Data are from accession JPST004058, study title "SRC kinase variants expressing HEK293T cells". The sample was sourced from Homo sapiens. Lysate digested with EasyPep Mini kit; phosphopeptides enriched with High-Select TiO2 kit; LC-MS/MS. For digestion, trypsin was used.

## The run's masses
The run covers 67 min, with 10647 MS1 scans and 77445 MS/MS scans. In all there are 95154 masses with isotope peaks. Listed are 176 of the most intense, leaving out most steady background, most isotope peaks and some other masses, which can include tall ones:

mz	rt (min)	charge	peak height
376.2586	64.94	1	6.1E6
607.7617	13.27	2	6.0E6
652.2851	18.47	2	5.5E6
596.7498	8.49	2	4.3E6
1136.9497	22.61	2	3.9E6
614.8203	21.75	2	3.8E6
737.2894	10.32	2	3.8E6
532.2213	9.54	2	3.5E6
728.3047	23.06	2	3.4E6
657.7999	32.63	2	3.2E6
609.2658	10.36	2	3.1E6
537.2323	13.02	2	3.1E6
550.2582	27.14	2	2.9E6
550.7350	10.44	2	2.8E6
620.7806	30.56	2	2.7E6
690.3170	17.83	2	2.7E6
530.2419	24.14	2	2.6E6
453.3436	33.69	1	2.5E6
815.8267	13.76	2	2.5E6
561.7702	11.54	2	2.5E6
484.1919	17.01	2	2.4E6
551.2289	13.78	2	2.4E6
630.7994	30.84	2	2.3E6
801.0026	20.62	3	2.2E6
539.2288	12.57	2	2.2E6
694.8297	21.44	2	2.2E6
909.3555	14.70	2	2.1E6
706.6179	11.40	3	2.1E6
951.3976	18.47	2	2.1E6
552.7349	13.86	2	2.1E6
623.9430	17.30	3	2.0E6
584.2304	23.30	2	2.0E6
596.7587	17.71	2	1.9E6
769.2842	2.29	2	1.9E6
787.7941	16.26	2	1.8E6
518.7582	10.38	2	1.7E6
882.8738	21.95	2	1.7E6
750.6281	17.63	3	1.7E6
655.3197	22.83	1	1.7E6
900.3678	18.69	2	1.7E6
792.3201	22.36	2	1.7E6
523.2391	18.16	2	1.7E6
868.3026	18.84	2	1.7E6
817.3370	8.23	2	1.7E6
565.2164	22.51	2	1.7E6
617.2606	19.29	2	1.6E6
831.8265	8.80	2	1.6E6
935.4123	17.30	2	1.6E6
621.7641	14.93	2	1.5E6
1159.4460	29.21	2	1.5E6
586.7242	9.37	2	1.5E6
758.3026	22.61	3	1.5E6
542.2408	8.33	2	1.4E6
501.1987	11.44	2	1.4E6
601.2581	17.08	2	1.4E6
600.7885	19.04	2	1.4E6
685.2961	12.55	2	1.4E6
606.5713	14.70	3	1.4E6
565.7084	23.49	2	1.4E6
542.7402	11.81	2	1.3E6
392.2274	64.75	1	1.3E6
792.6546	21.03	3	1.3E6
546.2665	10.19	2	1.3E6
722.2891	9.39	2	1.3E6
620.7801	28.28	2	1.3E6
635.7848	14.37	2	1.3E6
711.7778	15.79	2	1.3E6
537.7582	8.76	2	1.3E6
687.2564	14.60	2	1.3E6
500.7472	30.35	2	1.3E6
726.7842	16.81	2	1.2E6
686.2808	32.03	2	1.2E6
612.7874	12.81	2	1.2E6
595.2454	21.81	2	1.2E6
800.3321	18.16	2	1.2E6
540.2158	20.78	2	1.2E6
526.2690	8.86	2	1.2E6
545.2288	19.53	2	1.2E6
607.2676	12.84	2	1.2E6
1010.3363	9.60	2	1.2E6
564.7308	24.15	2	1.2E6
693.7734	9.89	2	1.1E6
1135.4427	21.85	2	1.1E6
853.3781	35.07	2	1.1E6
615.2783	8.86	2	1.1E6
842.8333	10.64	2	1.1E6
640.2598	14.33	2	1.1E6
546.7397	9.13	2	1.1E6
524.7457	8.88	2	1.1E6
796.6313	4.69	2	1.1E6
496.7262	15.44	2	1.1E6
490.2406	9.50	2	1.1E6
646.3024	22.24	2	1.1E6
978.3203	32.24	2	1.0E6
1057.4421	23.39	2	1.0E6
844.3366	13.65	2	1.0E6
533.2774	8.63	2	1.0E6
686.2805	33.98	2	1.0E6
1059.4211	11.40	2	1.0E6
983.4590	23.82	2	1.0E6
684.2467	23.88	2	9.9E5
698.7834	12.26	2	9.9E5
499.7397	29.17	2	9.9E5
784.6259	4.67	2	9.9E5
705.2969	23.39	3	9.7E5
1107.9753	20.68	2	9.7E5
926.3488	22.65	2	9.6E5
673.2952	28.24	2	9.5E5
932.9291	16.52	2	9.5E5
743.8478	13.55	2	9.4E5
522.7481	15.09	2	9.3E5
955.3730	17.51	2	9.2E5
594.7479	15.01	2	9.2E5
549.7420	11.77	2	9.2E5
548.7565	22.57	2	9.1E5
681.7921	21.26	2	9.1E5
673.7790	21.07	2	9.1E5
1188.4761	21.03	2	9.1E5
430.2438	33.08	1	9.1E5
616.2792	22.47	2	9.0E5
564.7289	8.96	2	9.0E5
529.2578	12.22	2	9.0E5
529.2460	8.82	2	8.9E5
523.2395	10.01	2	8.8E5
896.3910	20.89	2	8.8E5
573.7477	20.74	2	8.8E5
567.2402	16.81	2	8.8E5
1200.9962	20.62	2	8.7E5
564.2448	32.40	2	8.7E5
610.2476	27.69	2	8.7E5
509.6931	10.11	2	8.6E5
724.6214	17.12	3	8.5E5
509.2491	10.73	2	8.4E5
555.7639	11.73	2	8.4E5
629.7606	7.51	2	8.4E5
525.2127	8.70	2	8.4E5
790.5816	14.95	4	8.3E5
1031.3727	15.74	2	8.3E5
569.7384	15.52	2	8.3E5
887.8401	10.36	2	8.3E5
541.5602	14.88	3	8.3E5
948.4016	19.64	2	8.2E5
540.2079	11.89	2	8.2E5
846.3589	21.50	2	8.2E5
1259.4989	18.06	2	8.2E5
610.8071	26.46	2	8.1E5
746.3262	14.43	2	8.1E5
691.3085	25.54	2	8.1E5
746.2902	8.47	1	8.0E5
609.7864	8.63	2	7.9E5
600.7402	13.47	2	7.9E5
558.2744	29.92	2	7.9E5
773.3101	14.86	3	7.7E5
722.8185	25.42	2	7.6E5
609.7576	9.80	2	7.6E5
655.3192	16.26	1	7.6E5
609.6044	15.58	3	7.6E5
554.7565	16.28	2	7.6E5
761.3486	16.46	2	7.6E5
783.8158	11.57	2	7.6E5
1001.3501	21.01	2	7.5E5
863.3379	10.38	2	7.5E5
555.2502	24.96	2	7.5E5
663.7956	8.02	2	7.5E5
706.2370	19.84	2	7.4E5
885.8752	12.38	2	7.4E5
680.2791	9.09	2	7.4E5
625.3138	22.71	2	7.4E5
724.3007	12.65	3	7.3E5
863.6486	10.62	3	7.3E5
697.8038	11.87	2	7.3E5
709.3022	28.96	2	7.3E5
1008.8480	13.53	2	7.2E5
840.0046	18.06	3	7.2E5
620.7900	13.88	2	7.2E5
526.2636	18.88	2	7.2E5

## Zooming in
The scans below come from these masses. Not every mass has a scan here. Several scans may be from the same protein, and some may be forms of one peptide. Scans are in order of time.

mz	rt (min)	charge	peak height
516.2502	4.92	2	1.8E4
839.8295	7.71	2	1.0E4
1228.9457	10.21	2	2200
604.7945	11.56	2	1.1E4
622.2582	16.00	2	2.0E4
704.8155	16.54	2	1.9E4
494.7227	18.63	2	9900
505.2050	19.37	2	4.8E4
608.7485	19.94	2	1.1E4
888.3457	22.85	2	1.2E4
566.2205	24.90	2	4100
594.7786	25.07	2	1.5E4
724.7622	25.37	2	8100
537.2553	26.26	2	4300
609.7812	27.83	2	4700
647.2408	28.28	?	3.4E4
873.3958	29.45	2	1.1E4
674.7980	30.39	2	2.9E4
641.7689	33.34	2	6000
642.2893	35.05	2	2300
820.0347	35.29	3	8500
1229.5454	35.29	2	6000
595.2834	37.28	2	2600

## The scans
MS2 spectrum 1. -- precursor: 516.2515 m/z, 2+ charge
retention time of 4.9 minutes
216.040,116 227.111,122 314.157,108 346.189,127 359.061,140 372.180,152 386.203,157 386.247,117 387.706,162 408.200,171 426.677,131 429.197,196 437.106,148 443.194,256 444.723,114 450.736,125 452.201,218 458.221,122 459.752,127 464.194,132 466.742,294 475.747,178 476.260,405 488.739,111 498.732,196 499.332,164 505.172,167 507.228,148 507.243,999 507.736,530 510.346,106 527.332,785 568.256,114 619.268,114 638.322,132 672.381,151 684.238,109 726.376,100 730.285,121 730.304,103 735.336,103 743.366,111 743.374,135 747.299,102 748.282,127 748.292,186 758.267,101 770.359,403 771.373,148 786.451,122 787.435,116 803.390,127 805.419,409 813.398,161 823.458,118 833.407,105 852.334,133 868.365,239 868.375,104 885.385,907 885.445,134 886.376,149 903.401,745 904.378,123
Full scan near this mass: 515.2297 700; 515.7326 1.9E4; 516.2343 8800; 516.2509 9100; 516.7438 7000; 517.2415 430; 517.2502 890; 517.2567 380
ID: KRELY[+79.9663]DK
Match confidence: 0.95
Matched peaks: y3 at 505.172, y5 at 747.299, y6 at 903.401, y6++ at 452.201, b4 at 527.332, b5 at 770.359, b6 at 885.385, b6++ at 443.194, y6-NH3 at 886.376, b6-NH3 at 868.365, a3 at 386.247, p-H2O++ at 507.243, p-NH3++ at 507.736, Y[+79.9663]D internal at 359.061

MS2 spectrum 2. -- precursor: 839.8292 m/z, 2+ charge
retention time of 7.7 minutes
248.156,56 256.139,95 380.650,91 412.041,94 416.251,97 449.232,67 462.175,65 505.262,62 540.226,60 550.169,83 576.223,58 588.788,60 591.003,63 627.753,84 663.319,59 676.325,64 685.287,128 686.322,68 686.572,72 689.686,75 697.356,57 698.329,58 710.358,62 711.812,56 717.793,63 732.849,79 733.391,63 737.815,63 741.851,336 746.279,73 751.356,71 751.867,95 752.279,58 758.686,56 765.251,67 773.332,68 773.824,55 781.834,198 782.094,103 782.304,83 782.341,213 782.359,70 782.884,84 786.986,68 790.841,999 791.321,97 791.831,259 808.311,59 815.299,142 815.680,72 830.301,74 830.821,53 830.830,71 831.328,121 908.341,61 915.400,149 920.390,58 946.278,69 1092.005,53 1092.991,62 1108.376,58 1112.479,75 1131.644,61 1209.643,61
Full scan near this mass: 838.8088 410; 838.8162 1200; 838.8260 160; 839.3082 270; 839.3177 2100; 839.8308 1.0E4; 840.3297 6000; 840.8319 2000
ID: ASSHS[+79.9663]S[+79.9663]QTQGGGSVTK
Match confidence: 0.20
Other possibilities: ASSHS[+79.9663]SQT[+79.9663]QGGGSVTK, 0.15; ASS[+79.9663]HSS[+79.9663]QTQGGGSVTK, 0.15; ASS[+79.9663]HSSQT[+79.9663]QGGGSVTK, 0.10
The doubt is over which residue is modified.
Matched peaks, assuming the first: y2 at 248.156, y8 at 733.391, b5 at 550.169, b8 at 946.278, y4-H2O at 416.251, y11-NH3 at 1112.479, y14-H3PO4++ at 711.812, y14-NH3++ at 752.279, b15-H3PO4++ at 717.793, p-H3PO4++ at 790.841, p-H2O++ at 830.821, p-NH3++ at 831.328

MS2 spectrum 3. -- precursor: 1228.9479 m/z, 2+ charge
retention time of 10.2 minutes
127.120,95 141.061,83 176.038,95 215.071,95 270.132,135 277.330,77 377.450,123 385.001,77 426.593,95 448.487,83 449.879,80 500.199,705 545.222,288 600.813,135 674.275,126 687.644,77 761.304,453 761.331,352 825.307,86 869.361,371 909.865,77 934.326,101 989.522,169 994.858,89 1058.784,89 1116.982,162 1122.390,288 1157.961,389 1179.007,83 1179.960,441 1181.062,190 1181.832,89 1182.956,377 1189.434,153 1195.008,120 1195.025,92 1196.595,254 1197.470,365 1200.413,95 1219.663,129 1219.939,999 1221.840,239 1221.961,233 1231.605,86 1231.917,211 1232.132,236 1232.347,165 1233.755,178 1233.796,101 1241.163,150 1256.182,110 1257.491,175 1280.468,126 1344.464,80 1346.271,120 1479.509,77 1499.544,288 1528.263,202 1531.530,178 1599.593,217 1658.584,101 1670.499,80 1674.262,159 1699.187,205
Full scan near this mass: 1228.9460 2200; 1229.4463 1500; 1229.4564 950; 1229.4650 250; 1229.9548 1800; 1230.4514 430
ID: SQNSQESTADESEDDM[+15.9949]SSQAS[+79.9663]K
Match confidence: 0.20
Other possibilities: SQNSQESTADES[+79.9663]EDDM[+15.9949]SSQASK, 0.20; SQNSQESTADESEDDM[+15.9949]SS[+79.9663]QASK, 0.05
The doubt is over which residue is modified.
Matched peaks, assuming the first: b5 at 545.222, b6 at 674.275, b7 at 761.304, p-H3PO4++ at 1179.960, p-H2O++ at 1219.939

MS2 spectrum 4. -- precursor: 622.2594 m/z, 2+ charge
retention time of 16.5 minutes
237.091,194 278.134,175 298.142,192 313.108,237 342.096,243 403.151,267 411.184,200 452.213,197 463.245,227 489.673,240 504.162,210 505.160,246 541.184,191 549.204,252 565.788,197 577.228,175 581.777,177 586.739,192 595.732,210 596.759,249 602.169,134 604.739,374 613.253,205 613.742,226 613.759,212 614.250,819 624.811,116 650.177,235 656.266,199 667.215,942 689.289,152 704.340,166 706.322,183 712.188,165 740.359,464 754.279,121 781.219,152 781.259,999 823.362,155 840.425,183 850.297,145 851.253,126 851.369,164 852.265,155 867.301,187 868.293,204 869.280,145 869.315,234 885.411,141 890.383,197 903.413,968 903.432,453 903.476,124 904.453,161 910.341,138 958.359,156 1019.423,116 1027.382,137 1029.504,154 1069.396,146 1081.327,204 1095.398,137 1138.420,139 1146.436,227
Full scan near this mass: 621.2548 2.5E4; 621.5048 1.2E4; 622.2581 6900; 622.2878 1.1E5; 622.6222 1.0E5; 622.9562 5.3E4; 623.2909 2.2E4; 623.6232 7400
ID: PY[+79.9663]YYNSQTK
Match confidence: 0.95
Matched peaks: y4 at 463.245, y6 at 740.359, y7 at 903.413, y7++ at 452.213, y8 at 1146.436, b3 at 504.162, b4 at 667.215, b5 at 781.259, b6 at 868.293, y7-H2O at 885.411, b6-H2O at 850.297, b6-NH3 at 851.253, p-H2O++ at 613.253, p-NH3++ at 613.742, p-H2O++ isotope at 613.759

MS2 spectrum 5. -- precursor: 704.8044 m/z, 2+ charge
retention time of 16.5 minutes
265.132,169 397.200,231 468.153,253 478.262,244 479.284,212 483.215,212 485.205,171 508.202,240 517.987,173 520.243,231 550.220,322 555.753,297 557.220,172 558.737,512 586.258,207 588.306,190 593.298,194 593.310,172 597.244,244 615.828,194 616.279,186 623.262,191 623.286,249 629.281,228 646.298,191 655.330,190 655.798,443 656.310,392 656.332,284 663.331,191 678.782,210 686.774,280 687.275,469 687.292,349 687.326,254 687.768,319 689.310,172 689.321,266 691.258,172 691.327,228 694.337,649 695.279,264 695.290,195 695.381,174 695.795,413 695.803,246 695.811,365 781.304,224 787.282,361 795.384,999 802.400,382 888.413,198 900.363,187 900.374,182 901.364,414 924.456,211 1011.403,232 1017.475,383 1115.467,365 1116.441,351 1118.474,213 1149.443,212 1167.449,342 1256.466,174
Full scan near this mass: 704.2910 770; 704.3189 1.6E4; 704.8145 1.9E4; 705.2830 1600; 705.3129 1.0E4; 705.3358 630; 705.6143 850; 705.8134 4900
ID: QLY[+79.9663]ETTDTTTR
Match confidence: 0.99
Matched peaks: y4 at 478.262, y6 at 694.337, y7 at 795.384, y9 at 1167.449, y9-H2O at 1149.443, b3-NH3 at 468.153, p-H2O++ at 695.795

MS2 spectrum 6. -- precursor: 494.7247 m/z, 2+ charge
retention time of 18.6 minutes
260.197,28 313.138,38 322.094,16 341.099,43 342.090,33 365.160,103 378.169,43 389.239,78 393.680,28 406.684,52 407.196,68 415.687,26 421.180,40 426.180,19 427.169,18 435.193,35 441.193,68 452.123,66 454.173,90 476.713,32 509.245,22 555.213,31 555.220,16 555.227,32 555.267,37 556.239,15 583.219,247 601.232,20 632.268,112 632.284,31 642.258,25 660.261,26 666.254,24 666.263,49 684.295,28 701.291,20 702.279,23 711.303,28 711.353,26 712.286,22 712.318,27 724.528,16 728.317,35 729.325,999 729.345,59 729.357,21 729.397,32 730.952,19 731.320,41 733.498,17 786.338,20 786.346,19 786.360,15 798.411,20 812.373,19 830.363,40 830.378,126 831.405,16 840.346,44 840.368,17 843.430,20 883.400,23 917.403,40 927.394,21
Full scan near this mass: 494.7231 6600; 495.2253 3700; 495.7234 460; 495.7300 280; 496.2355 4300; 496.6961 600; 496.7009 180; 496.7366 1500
ID: ASTPY[+79.9663]IEK
Match confidence: 0.99
Matched peaks: y3 at 389.239, y4 at 632.268, y5 at 729.325, y5++ at 365.160, y6 at 830.363, y6++ at 415.687, y7 at 917.403, y5-H2O at 711.303, y5-NH3 at 712.286, y6-H2O at 812.373, y6-H2O++ at 406.684, PY[+79.9663]I internal at 454.173, TPY[+79.9663]I internal at 555.220, PY[+79.9663]IE internal at 583.219

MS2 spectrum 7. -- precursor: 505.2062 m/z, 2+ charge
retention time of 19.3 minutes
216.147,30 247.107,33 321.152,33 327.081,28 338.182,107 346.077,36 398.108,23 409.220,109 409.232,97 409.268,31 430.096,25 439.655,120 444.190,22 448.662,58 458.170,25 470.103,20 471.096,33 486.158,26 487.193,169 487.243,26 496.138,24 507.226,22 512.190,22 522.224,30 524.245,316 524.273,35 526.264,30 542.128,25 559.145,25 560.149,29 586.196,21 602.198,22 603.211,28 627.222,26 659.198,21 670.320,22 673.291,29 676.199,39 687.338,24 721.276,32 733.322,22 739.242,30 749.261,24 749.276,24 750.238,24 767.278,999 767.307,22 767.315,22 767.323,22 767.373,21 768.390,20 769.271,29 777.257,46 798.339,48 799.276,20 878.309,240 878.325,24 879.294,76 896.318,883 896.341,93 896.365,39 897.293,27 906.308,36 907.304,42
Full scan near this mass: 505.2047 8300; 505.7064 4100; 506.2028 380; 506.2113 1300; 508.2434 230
ID: LEY[+79.9663]DAYR
Match confidence: 0.65
Other possibilities: IEY[+79.9663]DAYR, 0.30
The I/L forms fit the peaks equally well.
Matched peaks, assuming the first: y2 at 338.182, y3 at 409.220, y4 at 524.245, y5 at 767.278, y6 at 896.318, y6++ at 448.662, b3 at 486.158, y2-NH3 at 321.152, y5-H2O at 749.261, y6-H2O at 878.309, y6-NH3 at 879.294, y6-H2O++ at 439.655, a3 at 458.170, EY[+79.9663]DA internal at 559.145

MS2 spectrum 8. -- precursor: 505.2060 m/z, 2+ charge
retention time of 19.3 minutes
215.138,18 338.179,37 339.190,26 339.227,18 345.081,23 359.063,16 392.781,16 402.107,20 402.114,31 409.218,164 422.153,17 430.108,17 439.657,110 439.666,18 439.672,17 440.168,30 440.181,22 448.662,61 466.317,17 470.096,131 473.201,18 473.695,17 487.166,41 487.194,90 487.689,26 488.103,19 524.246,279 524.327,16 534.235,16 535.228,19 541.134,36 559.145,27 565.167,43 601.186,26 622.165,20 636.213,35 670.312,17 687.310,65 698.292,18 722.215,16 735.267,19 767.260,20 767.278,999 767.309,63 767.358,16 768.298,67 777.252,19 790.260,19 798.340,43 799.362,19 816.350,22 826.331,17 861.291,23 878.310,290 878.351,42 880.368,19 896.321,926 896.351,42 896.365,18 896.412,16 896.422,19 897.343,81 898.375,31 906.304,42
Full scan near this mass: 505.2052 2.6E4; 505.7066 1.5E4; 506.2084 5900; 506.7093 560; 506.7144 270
ID: LEY[+79.9663]DAYR
Match confidence: 0.65
Other possibilities: IEY[+79.9663]DAYR, 0.30
The I/L forms fit the peaks equally well.
Matched peaks, assuming the first: y2 at 338.179, y3 at 409.218, y4 at 524.246, y5 at 767.278, y6 at 896.321, y6++ at 448.662, b4 at 601.186, y6-H2O at 878.310, y6-H2O++ at 439.657, a2 at 215.138, Y[+79.9663]D internal at 359.063, EY[+79.9663]D-H2O internal at 470.096, EY[+79.9663]D internal at 488.103, EY[+79.9663]DA internal at 559.145

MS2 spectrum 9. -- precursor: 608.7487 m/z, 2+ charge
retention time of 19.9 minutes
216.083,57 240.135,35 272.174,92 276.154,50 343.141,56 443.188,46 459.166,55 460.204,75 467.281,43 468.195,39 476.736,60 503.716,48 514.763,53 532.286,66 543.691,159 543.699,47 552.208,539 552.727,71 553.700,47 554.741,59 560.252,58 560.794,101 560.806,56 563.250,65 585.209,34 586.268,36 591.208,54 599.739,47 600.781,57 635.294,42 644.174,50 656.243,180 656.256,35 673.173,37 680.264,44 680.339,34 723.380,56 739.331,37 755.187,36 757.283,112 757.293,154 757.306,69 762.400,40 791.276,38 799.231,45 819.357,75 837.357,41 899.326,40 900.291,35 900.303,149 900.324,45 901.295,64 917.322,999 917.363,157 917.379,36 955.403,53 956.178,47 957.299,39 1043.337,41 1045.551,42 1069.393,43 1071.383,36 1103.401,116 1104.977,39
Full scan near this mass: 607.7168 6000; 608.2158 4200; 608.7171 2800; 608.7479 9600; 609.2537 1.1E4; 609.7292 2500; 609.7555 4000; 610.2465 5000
ID: LWC[+57.0215]TY[+79.9663]HEK
Match confidence: 0.99
Matched peaks: y2 at 276.154, y4 at 656.243, y5 at 757.293, y6 at 917.322, y6++ at 459.166, y7 at 1103.401, y7++ at 552.208, b3 at 460.204, y6-NH3 at 900.291, y7-NH3++ at 543.691, a2 at 272.174, p-H2O++ at 599.739

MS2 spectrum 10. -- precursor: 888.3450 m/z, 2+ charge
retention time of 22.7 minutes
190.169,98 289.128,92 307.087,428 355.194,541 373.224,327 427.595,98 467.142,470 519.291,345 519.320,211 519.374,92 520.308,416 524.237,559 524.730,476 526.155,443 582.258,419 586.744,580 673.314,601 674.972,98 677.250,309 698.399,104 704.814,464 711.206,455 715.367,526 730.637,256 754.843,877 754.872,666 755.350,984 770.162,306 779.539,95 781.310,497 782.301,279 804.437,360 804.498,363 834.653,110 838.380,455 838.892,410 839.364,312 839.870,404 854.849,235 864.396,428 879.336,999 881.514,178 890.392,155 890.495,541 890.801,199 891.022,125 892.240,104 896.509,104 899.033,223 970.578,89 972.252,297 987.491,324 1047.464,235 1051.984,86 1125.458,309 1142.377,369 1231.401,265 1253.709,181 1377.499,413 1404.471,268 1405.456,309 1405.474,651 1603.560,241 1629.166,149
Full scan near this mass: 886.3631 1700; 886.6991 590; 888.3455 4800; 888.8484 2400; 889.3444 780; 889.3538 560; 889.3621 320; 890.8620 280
ID: [-17.0265]-QEEDEDY[+79.9663]REFPQK
Match confidence: 0.90
Matched peaks: y4 at 519.291, y6 at 804.437, y7 at 1047.464, y7++ at 524.237, b7 at 972.252, b10 at 1404.471, y3-NH3 at 355.194, b4-H2O at 467.142, b6-H2O at 711.206, p-H3PO4++ at 839.364, p-H2O++ at 879.336, p-H3PO4++ isotope at 839.870

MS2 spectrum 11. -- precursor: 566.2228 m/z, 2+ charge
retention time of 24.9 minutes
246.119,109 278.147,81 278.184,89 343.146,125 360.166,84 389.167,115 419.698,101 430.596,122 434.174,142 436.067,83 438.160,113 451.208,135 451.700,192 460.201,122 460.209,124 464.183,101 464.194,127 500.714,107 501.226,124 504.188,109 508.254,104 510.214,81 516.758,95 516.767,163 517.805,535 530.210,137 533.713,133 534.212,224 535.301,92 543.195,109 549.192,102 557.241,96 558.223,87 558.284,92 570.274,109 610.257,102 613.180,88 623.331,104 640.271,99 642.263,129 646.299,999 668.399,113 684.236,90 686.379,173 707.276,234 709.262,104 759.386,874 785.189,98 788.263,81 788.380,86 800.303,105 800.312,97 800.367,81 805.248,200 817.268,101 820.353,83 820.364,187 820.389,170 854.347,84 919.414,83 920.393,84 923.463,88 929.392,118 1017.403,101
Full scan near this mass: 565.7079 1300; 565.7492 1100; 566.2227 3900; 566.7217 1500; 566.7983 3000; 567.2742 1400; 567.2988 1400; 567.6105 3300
ID: NC[+57.0215]LLS[+79.9663]C[+57.0215]ER
Match confidence: 0.99
Matched peaks: y3 at 464.194, y7 at 1017.403, y4-H2O at 613.180, y5-H3PO4 at 646.299, y6-H3PO4 at 759.386, y7-H3PO4 at 919.414, y7-H3PO4++ at 460.209, b5-H3PO4 at 570.274, a3 at 360.166

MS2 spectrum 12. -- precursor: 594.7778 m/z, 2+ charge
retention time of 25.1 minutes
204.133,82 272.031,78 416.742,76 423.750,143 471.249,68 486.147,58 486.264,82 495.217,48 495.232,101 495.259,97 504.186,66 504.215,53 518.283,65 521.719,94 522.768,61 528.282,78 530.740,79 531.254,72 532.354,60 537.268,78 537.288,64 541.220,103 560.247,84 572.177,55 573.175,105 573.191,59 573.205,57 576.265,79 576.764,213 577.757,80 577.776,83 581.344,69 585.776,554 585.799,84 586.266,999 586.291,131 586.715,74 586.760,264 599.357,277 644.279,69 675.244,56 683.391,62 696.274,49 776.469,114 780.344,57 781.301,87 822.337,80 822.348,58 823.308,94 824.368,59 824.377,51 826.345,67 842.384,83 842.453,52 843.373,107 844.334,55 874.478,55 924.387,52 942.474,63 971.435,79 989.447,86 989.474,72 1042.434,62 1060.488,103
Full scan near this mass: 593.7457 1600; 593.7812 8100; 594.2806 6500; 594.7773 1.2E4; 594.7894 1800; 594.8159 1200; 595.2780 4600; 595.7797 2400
ID: QAFY[+79.9663]LHTTK
Match confidence: 0.99
Matched peaks: y4 at 486.264, y5 at 599.357, y6 at 842.384, y7 at 989.447, y7++ at 495.232, y8 at 1060.488, y8++ at 530.740, b8 at 1042.434, b8++ at 521.719, y5-H2O at 581.344, y6-H2O at 824.368, y7-H2O at 971.435, b4-NH3 at 573.175, b6-H2O at 822.337, b6-NH3 at 823.308, p-H2O++ at 585.776, p-NH3++ at 586.266, FY[+79.9663]L internal at 504.186

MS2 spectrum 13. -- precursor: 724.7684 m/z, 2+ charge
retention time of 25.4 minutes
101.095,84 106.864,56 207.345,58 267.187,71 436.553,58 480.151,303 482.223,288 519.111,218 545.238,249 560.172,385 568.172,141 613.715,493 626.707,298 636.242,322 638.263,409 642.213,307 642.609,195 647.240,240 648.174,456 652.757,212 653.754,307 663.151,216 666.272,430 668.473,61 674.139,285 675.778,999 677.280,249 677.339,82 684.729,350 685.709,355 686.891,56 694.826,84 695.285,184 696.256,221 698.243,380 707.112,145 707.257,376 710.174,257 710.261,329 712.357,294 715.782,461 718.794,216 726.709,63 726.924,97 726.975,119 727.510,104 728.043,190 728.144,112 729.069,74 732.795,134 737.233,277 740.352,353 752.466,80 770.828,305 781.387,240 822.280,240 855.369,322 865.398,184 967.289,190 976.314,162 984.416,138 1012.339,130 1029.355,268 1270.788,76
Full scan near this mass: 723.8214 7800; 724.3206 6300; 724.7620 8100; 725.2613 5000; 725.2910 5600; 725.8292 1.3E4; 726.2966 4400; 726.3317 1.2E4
ID: no peptide assigned

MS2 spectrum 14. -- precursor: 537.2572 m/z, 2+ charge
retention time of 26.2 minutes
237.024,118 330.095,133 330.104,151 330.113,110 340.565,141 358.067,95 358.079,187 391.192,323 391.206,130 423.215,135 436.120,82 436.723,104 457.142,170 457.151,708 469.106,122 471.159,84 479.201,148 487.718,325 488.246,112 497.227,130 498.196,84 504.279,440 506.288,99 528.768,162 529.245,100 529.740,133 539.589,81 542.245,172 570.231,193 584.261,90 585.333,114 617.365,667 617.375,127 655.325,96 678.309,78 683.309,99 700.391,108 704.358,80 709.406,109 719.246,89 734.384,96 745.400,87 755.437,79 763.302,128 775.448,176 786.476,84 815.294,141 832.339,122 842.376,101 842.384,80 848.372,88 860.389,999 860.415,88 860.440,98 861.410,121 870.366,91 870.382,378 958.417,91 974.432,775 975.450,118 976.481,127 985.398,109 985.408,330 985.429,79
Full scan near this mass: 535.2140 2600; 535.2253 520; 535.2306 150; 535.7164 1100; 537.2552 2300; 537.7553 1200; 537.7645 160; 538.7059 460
ID: VNY[+79.9663]ILESR
Match confidence: 0.99
Matched peaks: y3 at 391.192, y4 at 504.279, y5 at 617.365, y6 at 860.389, y7 at 974.432, y7++ at 487.718, b3 at 457.151, b4 at 570.231, b5 at 683.309, y6-H2O at 842.384, y7-NH3++ at 479.201, NY[+79.9663] internal at 358.079

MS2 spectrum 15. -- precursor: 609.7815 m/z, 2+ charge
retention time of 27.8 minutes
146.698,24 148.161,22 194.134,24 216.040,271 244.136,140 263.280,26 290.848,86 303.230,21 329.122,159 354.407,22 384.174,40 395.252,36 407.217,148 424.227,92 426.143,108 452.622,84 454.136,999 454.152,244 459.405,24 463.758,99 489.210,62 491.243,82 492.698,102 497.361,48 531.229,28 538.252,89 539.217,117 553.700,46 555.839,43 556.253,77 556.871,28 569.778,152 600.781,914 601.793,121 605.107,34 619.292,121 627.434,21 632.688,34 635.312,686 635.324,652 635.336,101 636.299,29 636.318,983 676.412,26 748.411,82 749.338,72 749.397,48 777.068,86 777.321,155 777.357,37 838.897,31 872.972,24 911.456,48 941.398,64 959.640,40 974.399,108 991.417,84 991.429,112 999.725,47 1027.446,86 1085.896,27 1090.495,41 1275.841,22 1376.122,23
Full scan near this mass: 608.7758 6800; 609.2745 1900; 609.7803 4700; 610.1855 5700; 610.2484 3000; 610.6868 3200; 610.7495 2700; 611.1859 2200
ID: QVY[+79.9663]IPNYNK
Match confidence: 0.98
Matched peaks: y3 at 424.227, y4 at 538.252, y5 at 635.312, y6 at 748.411, y7 at 991.429, y8 at 1090.495, y7-NH3 at 974.399, b3-NH3 at 454.136, b6-H2O at 777.321, b7-NH3 at 941.398, p-H2O++ at 600.781, PNYN internal at 489.210, Imm-Y(ph) at 216.040

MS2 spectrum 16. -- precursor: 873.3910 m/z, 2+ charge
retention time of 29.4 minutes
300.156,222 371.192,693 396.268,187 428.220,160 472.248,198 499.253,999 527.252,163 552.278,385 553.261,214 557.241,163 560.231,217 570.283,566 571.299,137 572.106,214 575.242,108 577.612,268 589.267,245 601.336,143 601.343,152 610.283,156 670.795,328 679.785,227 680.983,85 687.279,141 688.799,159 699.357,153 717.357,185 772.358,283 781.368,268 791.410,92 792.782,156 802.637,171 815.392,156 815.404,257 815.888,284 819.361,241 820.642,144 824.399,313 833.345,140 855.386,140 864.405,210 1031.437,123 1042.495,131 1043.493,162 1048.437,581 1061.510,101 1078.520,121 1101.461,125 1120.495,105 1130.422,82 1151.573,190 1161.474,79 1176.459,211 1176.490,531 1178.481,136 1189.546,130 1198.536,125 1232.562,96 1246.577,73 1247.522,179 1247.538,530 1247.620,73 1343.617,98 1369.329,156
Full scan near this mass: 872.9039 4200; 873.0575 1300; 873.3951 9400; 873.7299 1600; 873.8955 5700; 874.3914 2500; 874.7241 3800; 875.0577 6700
ID: ADALQAGASQFETS[+79.9663]AAK
Match confidence: 0.65
Other possibilities: ADALQAGASQFET[+79.9663]SAAK, 0.25
The doubt is over which residue is modified.
Matched peaks, assuming the first: y5 at 557.241, y7 at 833.345, y9 at 1048.437, y10++ at 560.231, y11 at 1176.490, y12 at 1247.538, b4 at 371.192, b5 at 499.253, b6 at 570.283, b12 at 1189.546, y10-H2O at 1101.461, y11-H3PO4 at 1078.520, y13-NH3++ at 679.785, b6-H2O at 552.278, b6-NH3 at 553.261, b7-NH3 at 610.283, b11-H2O at 1042.495, b11-NH3 at 1043.493, p-H3PO4++ at 824.399, DAL internal at 300.156

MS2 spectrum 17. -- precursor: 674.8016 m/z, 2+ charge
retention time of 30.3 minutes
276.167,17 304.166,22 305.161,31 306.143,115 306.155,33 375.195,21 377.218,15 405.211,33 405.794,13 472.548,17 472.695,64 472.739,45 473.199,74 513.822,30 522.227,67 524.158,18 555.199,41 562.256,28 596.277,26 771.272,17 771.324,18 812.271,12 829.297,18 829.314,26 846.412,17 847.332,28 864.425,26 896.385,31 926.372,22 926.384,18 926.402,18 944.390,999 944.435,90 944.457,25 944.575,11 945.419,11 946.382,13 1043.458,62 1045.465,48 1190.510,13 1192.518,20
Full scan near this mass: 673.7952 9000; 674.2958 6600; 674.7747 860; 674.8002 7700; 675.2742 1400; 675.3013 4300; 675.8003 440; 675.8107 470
ID: TGFVPSNY[+79.9663]VER
Match confidence: 0.95
Other possibilities: TGFVPS[+79.9663]NYVER, 0.05
The doubt is over which residue is modified.
Matched peaks, assuming the first: y2 at 304.166, y6 at 847.332, y7 at 944.390, y7++ at 472.695, y8 at 1043.458, y8++ at 522.227, y9 at 1190.510, b3 at 306.143, b4 at 405.211, b8 at 946.382, y6-H2O at 829.314, y7-H2O at 926.372, a4 at 377.218, y7++ isotope at 473.199

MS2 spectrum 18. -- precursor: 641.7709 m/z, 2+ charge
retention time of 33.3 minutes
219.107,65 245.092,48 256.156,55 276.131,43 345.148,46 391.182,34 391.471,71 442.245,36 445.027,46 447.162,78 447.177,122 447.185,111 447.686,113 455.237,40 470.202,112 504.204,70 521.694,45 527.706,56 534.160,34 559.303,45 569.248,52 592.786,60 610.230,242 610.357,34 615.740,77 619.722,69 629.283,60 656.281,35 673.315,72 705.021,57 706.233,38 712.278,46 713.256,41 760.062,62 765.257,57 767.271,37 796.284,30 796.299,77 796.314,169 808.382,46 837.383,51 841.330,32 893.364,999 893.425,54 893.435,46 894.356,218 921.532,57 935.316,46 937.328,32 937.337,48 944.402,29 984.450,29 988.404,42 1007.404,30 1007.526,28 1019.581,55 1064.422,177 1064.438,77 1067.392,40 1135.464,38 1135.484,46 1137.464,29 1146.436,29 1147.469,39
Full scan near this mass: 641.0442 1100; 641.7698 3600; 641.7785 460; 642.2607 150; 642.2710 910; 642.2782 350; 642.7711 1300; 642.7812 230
ID: FAGNPWYY[+79.9663]GK
Match confidence: 0.95
Matched peaks: y3 at 447.162, y4 at 610.230, y5 at 796.299, y6 at 893.364, y6++ at 447.185, y7 at 1007.404, y7++ at 504.204, y8 at 1064.422, y9 at 1135.464, b3 at 276.131, b6 at 673.315, b5-NH3 at 470.202, b6-NH3 at 656.281, p-H3PO4++ at 592.786, y6++ isotope at 447.686

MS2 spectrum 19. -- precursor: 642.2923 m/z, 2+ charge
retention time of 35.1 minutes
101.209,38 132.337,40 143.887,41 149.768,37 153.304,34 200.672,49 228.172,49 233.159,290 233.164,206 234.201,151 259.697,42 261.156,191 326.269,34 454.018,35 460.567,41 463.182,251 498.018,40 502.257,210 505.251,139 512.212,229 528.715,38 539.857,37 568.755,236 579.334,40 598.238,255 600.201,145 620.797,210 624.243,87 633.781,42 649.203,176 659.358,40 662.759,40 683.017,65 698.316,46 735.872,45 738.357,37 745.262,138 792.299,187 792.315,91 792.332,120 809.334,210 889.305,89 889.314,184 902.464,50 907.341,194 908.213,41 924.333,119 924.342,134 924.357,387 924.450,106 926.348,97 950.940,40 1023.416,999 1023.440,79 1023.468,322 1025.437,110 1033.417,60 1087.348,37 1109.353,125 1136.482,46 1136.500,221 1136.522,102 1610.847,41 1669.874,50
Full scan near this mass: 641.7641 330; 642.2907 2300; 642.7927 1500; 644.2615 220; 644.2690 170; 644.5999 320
ID: FLVDQGY[+79.9663]SFK
Match confidence: 0.99
Matched peaks: y4 at 624.243, y7 at 924.357, y8 at 1023.416, y8++ at 512.212, y9 at 1136.500, y9++ at 568.755, b2 at 261.156, y6-NH3 at 792.299, a2 at 233.164, p-NH3++ at 633.781

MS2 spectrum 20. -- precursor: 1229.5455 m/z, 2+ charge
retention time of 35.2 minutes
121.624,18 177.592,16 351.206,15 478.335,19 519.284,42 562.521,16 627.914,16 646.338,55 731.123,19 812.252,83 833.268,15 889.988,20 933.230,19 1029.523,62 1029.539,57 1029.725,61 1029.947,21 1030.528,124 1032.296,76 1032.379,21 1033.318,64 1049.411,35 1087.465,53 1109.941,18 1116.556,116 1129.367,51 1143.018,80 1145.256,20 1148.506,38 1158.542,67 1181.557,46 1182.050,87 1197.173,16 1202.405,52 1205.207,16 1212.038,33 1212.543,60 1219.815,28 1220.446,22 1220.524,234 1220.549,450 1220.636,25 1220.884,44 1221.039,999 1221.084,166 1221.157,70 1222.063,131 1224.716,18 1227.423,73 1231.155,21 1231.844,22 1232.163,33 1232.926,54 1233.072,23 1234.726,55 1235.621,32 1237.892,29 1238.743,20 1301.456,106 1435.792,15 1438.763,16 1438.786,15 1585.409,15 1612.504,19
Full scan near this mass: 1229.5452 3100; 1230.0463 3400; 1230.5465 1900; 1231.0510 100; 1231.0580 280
ID: ETTY[+79.9663]Y[+79.9663]DVLGVKPNATQEELK
Match confidence: 0.85
Matched peaks: y5 at 646.338, y9 at 1029.523, b6 at 933.230, b7 at 1032.296, b9 at 1202.405, b10 at 1301.456, p-H2O++ at 1220.549, p-NH3++ at 1221.039

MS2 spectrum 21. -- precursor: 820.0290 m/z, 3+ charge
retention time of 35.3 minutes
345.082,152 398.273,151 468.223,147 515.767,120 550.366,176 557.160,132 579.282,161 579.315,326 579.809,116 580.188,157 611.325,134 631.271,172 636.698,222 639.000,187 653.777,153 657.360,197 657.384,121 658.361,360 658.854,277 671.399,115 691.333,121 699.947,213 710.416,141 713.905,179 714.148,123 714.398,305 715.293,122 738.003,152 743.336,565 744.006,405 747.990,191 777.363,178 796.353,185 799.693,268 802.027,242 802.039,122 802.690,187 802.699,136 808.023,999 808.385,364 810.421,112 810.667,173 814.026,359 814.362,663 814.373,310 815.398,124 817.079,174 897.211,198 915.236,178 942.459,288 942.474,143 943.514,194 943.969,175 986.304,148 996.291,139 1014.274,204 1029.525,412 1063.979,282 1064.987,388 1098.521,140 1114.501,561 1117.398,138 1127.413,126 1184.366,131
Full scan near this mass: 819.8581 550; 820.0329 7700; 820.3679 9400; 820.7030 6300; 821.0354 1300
ID: ETTY[+79.9663]Y[+79.9663]DVLGVKPNATQEELK
Match confidence: 0.90
Matched peaks: y9 at 1029.525, y10++ at 579.315, y12++ at 657.360, y13++ at 713.905, y16++ at 942.459, y17++ at 1063.979, y18++ at 1114.501, y18+++ at 743.336, b11++ at 715.293, b4-H2O at 557.160, b6-H2O at 915.236, p-H2O+++ at 814.026, p-NH3+++ at 814.362

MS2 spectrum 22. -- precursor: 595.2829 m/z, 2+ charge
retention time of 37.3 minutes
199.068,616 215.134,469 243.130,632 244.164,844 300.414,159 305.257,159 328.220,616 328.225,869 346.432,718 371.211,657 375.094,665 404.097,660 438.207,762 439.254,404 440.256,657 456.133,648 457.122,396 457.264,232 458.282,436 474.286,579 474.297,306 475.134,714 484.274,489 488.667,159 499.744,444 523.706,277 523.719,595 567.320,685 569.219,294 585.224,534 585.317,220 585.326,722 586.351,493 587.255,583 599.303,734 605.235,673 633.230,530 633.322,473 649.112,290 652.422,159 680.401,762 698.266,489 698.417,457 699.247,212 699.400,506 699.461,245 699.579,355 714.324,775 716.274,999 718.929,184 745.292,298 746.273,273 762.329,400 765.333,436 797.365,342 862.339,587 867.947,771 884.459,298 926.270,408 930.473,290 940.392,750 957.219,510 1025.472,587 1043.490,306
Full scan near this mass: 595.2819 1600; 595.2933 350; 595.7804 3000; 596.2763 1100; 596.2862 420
ID: TLLEQLDDDQ
Match confidence: 0.99
Matched peaks: y5 at 605.235, y7 at 862.339, b3 at 328.225, b4 at 457.264, b5 at 585.326, b6 at 698.417, b9 at 1043.490, y4-NH3 at 475.134, y6-NH3 at 716.274, b4-H2O at 439.254, b5-H2O at 567.320, b6-H2O at 680.401, b9-H2O at 1025.472, LLEQ internal at 484.274

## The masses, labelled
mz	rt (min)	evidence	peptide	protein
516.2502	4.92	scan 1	KRELY[+79.9663]DK	DNAJA1
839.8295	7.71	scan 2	ASSHS[+79.9663]S[+79.9663]QTQGGGSVTK (only a guess)	LMNA, if the peptide is right
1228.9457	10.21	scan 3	SQNSQESTADESEDDM[+15.9949]SSQAS[+79.9663]K (only a guess)	FANCD2, if the peptide is right
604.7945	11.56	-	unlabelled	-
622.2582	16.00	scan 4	PY[+79.9663]YYNSQTK	PRPF40A
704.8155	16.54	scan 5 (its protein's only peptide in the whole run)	QLY[+79.9663]ETTDTTTR	XPO7 (rests on one peptide)
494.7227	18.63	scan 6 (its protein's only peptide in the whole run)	ASTPY[+79.9663]IEK	TBRG4 (rests on one peptide)
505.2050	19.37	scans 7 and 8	LEY[+79.9663]DAYR (I or L uncertain)	ARFIP1 (or a close relative)
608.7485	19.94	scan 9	LWC[+57.0215]TY[+79.9663]HEK	AKR1B1
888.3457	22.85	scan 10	[-17.0265]-QEEDEDY[+79.9663]REFPQK	ZNF512
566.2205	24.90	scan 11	NC[+57.0215]LLS[+79.9663]C[+57.0215]ER	FANCD2
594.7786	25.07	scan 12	QAFY[+79.9663]LHTTK	MTA1
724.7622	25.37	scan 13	unlabelled	-
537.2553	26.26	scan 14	VNY[+79.9663]ILESR	MAPKAP1
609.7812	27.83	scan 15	QVY[+79.9663]IPNYNK	MTA1
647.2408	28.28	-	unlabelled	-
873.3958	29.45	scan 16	ADALQAGASQFETS[+79.9663]AAK (site uncertain)	VAMP3 (or a close relative)
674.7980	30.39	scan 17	TGFVPSNY[+79.9663]VER (site uncertain)	NCK1
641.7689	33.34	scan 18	FAGNPWYY[+79.9663]GK	NCK1
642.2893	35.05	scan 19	FLVDQGY[+79.9663]SFK	ERCC3
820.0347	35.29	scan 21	ETTY[+79.9663]Y[+79.9663]DVLGVKPNATQEELK	DNAJA1
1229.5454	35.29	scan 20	ETTY[+79.9663]Y[+79.9663]DVLGVKPNATQEELK	DNAJA1
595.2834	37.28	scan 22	TLLEQLDDDQ	PRPF40A

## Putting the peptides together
- Scans 1, 20 and 21: 2 peptides of DnaJ homolog subfamily A member 1 (DNAJA1, P31689). These scans cover residues 4-23 and 60-66 of its 397 residues.
- Scans 4 and 22: 2 peptides of Pre-mRNA-processing factor 40 homolog A (PRPF40A, O75400). These scans cover residues 197-205 and 948-957 of its 957 residues.
- Scans 12 and 15: 2 peptides of Metastasis-associated protein MTA1 (MTA1, Q13330). These scans cover residues 353-361 and 469-477 of its 715 residues.
- Scans 17 and 18: 2 peptides of SH2/SH3 adapter protein NCK1 (NCK1, P16333). These scans cover residues 48-58 and 277-286 of its 377 residues.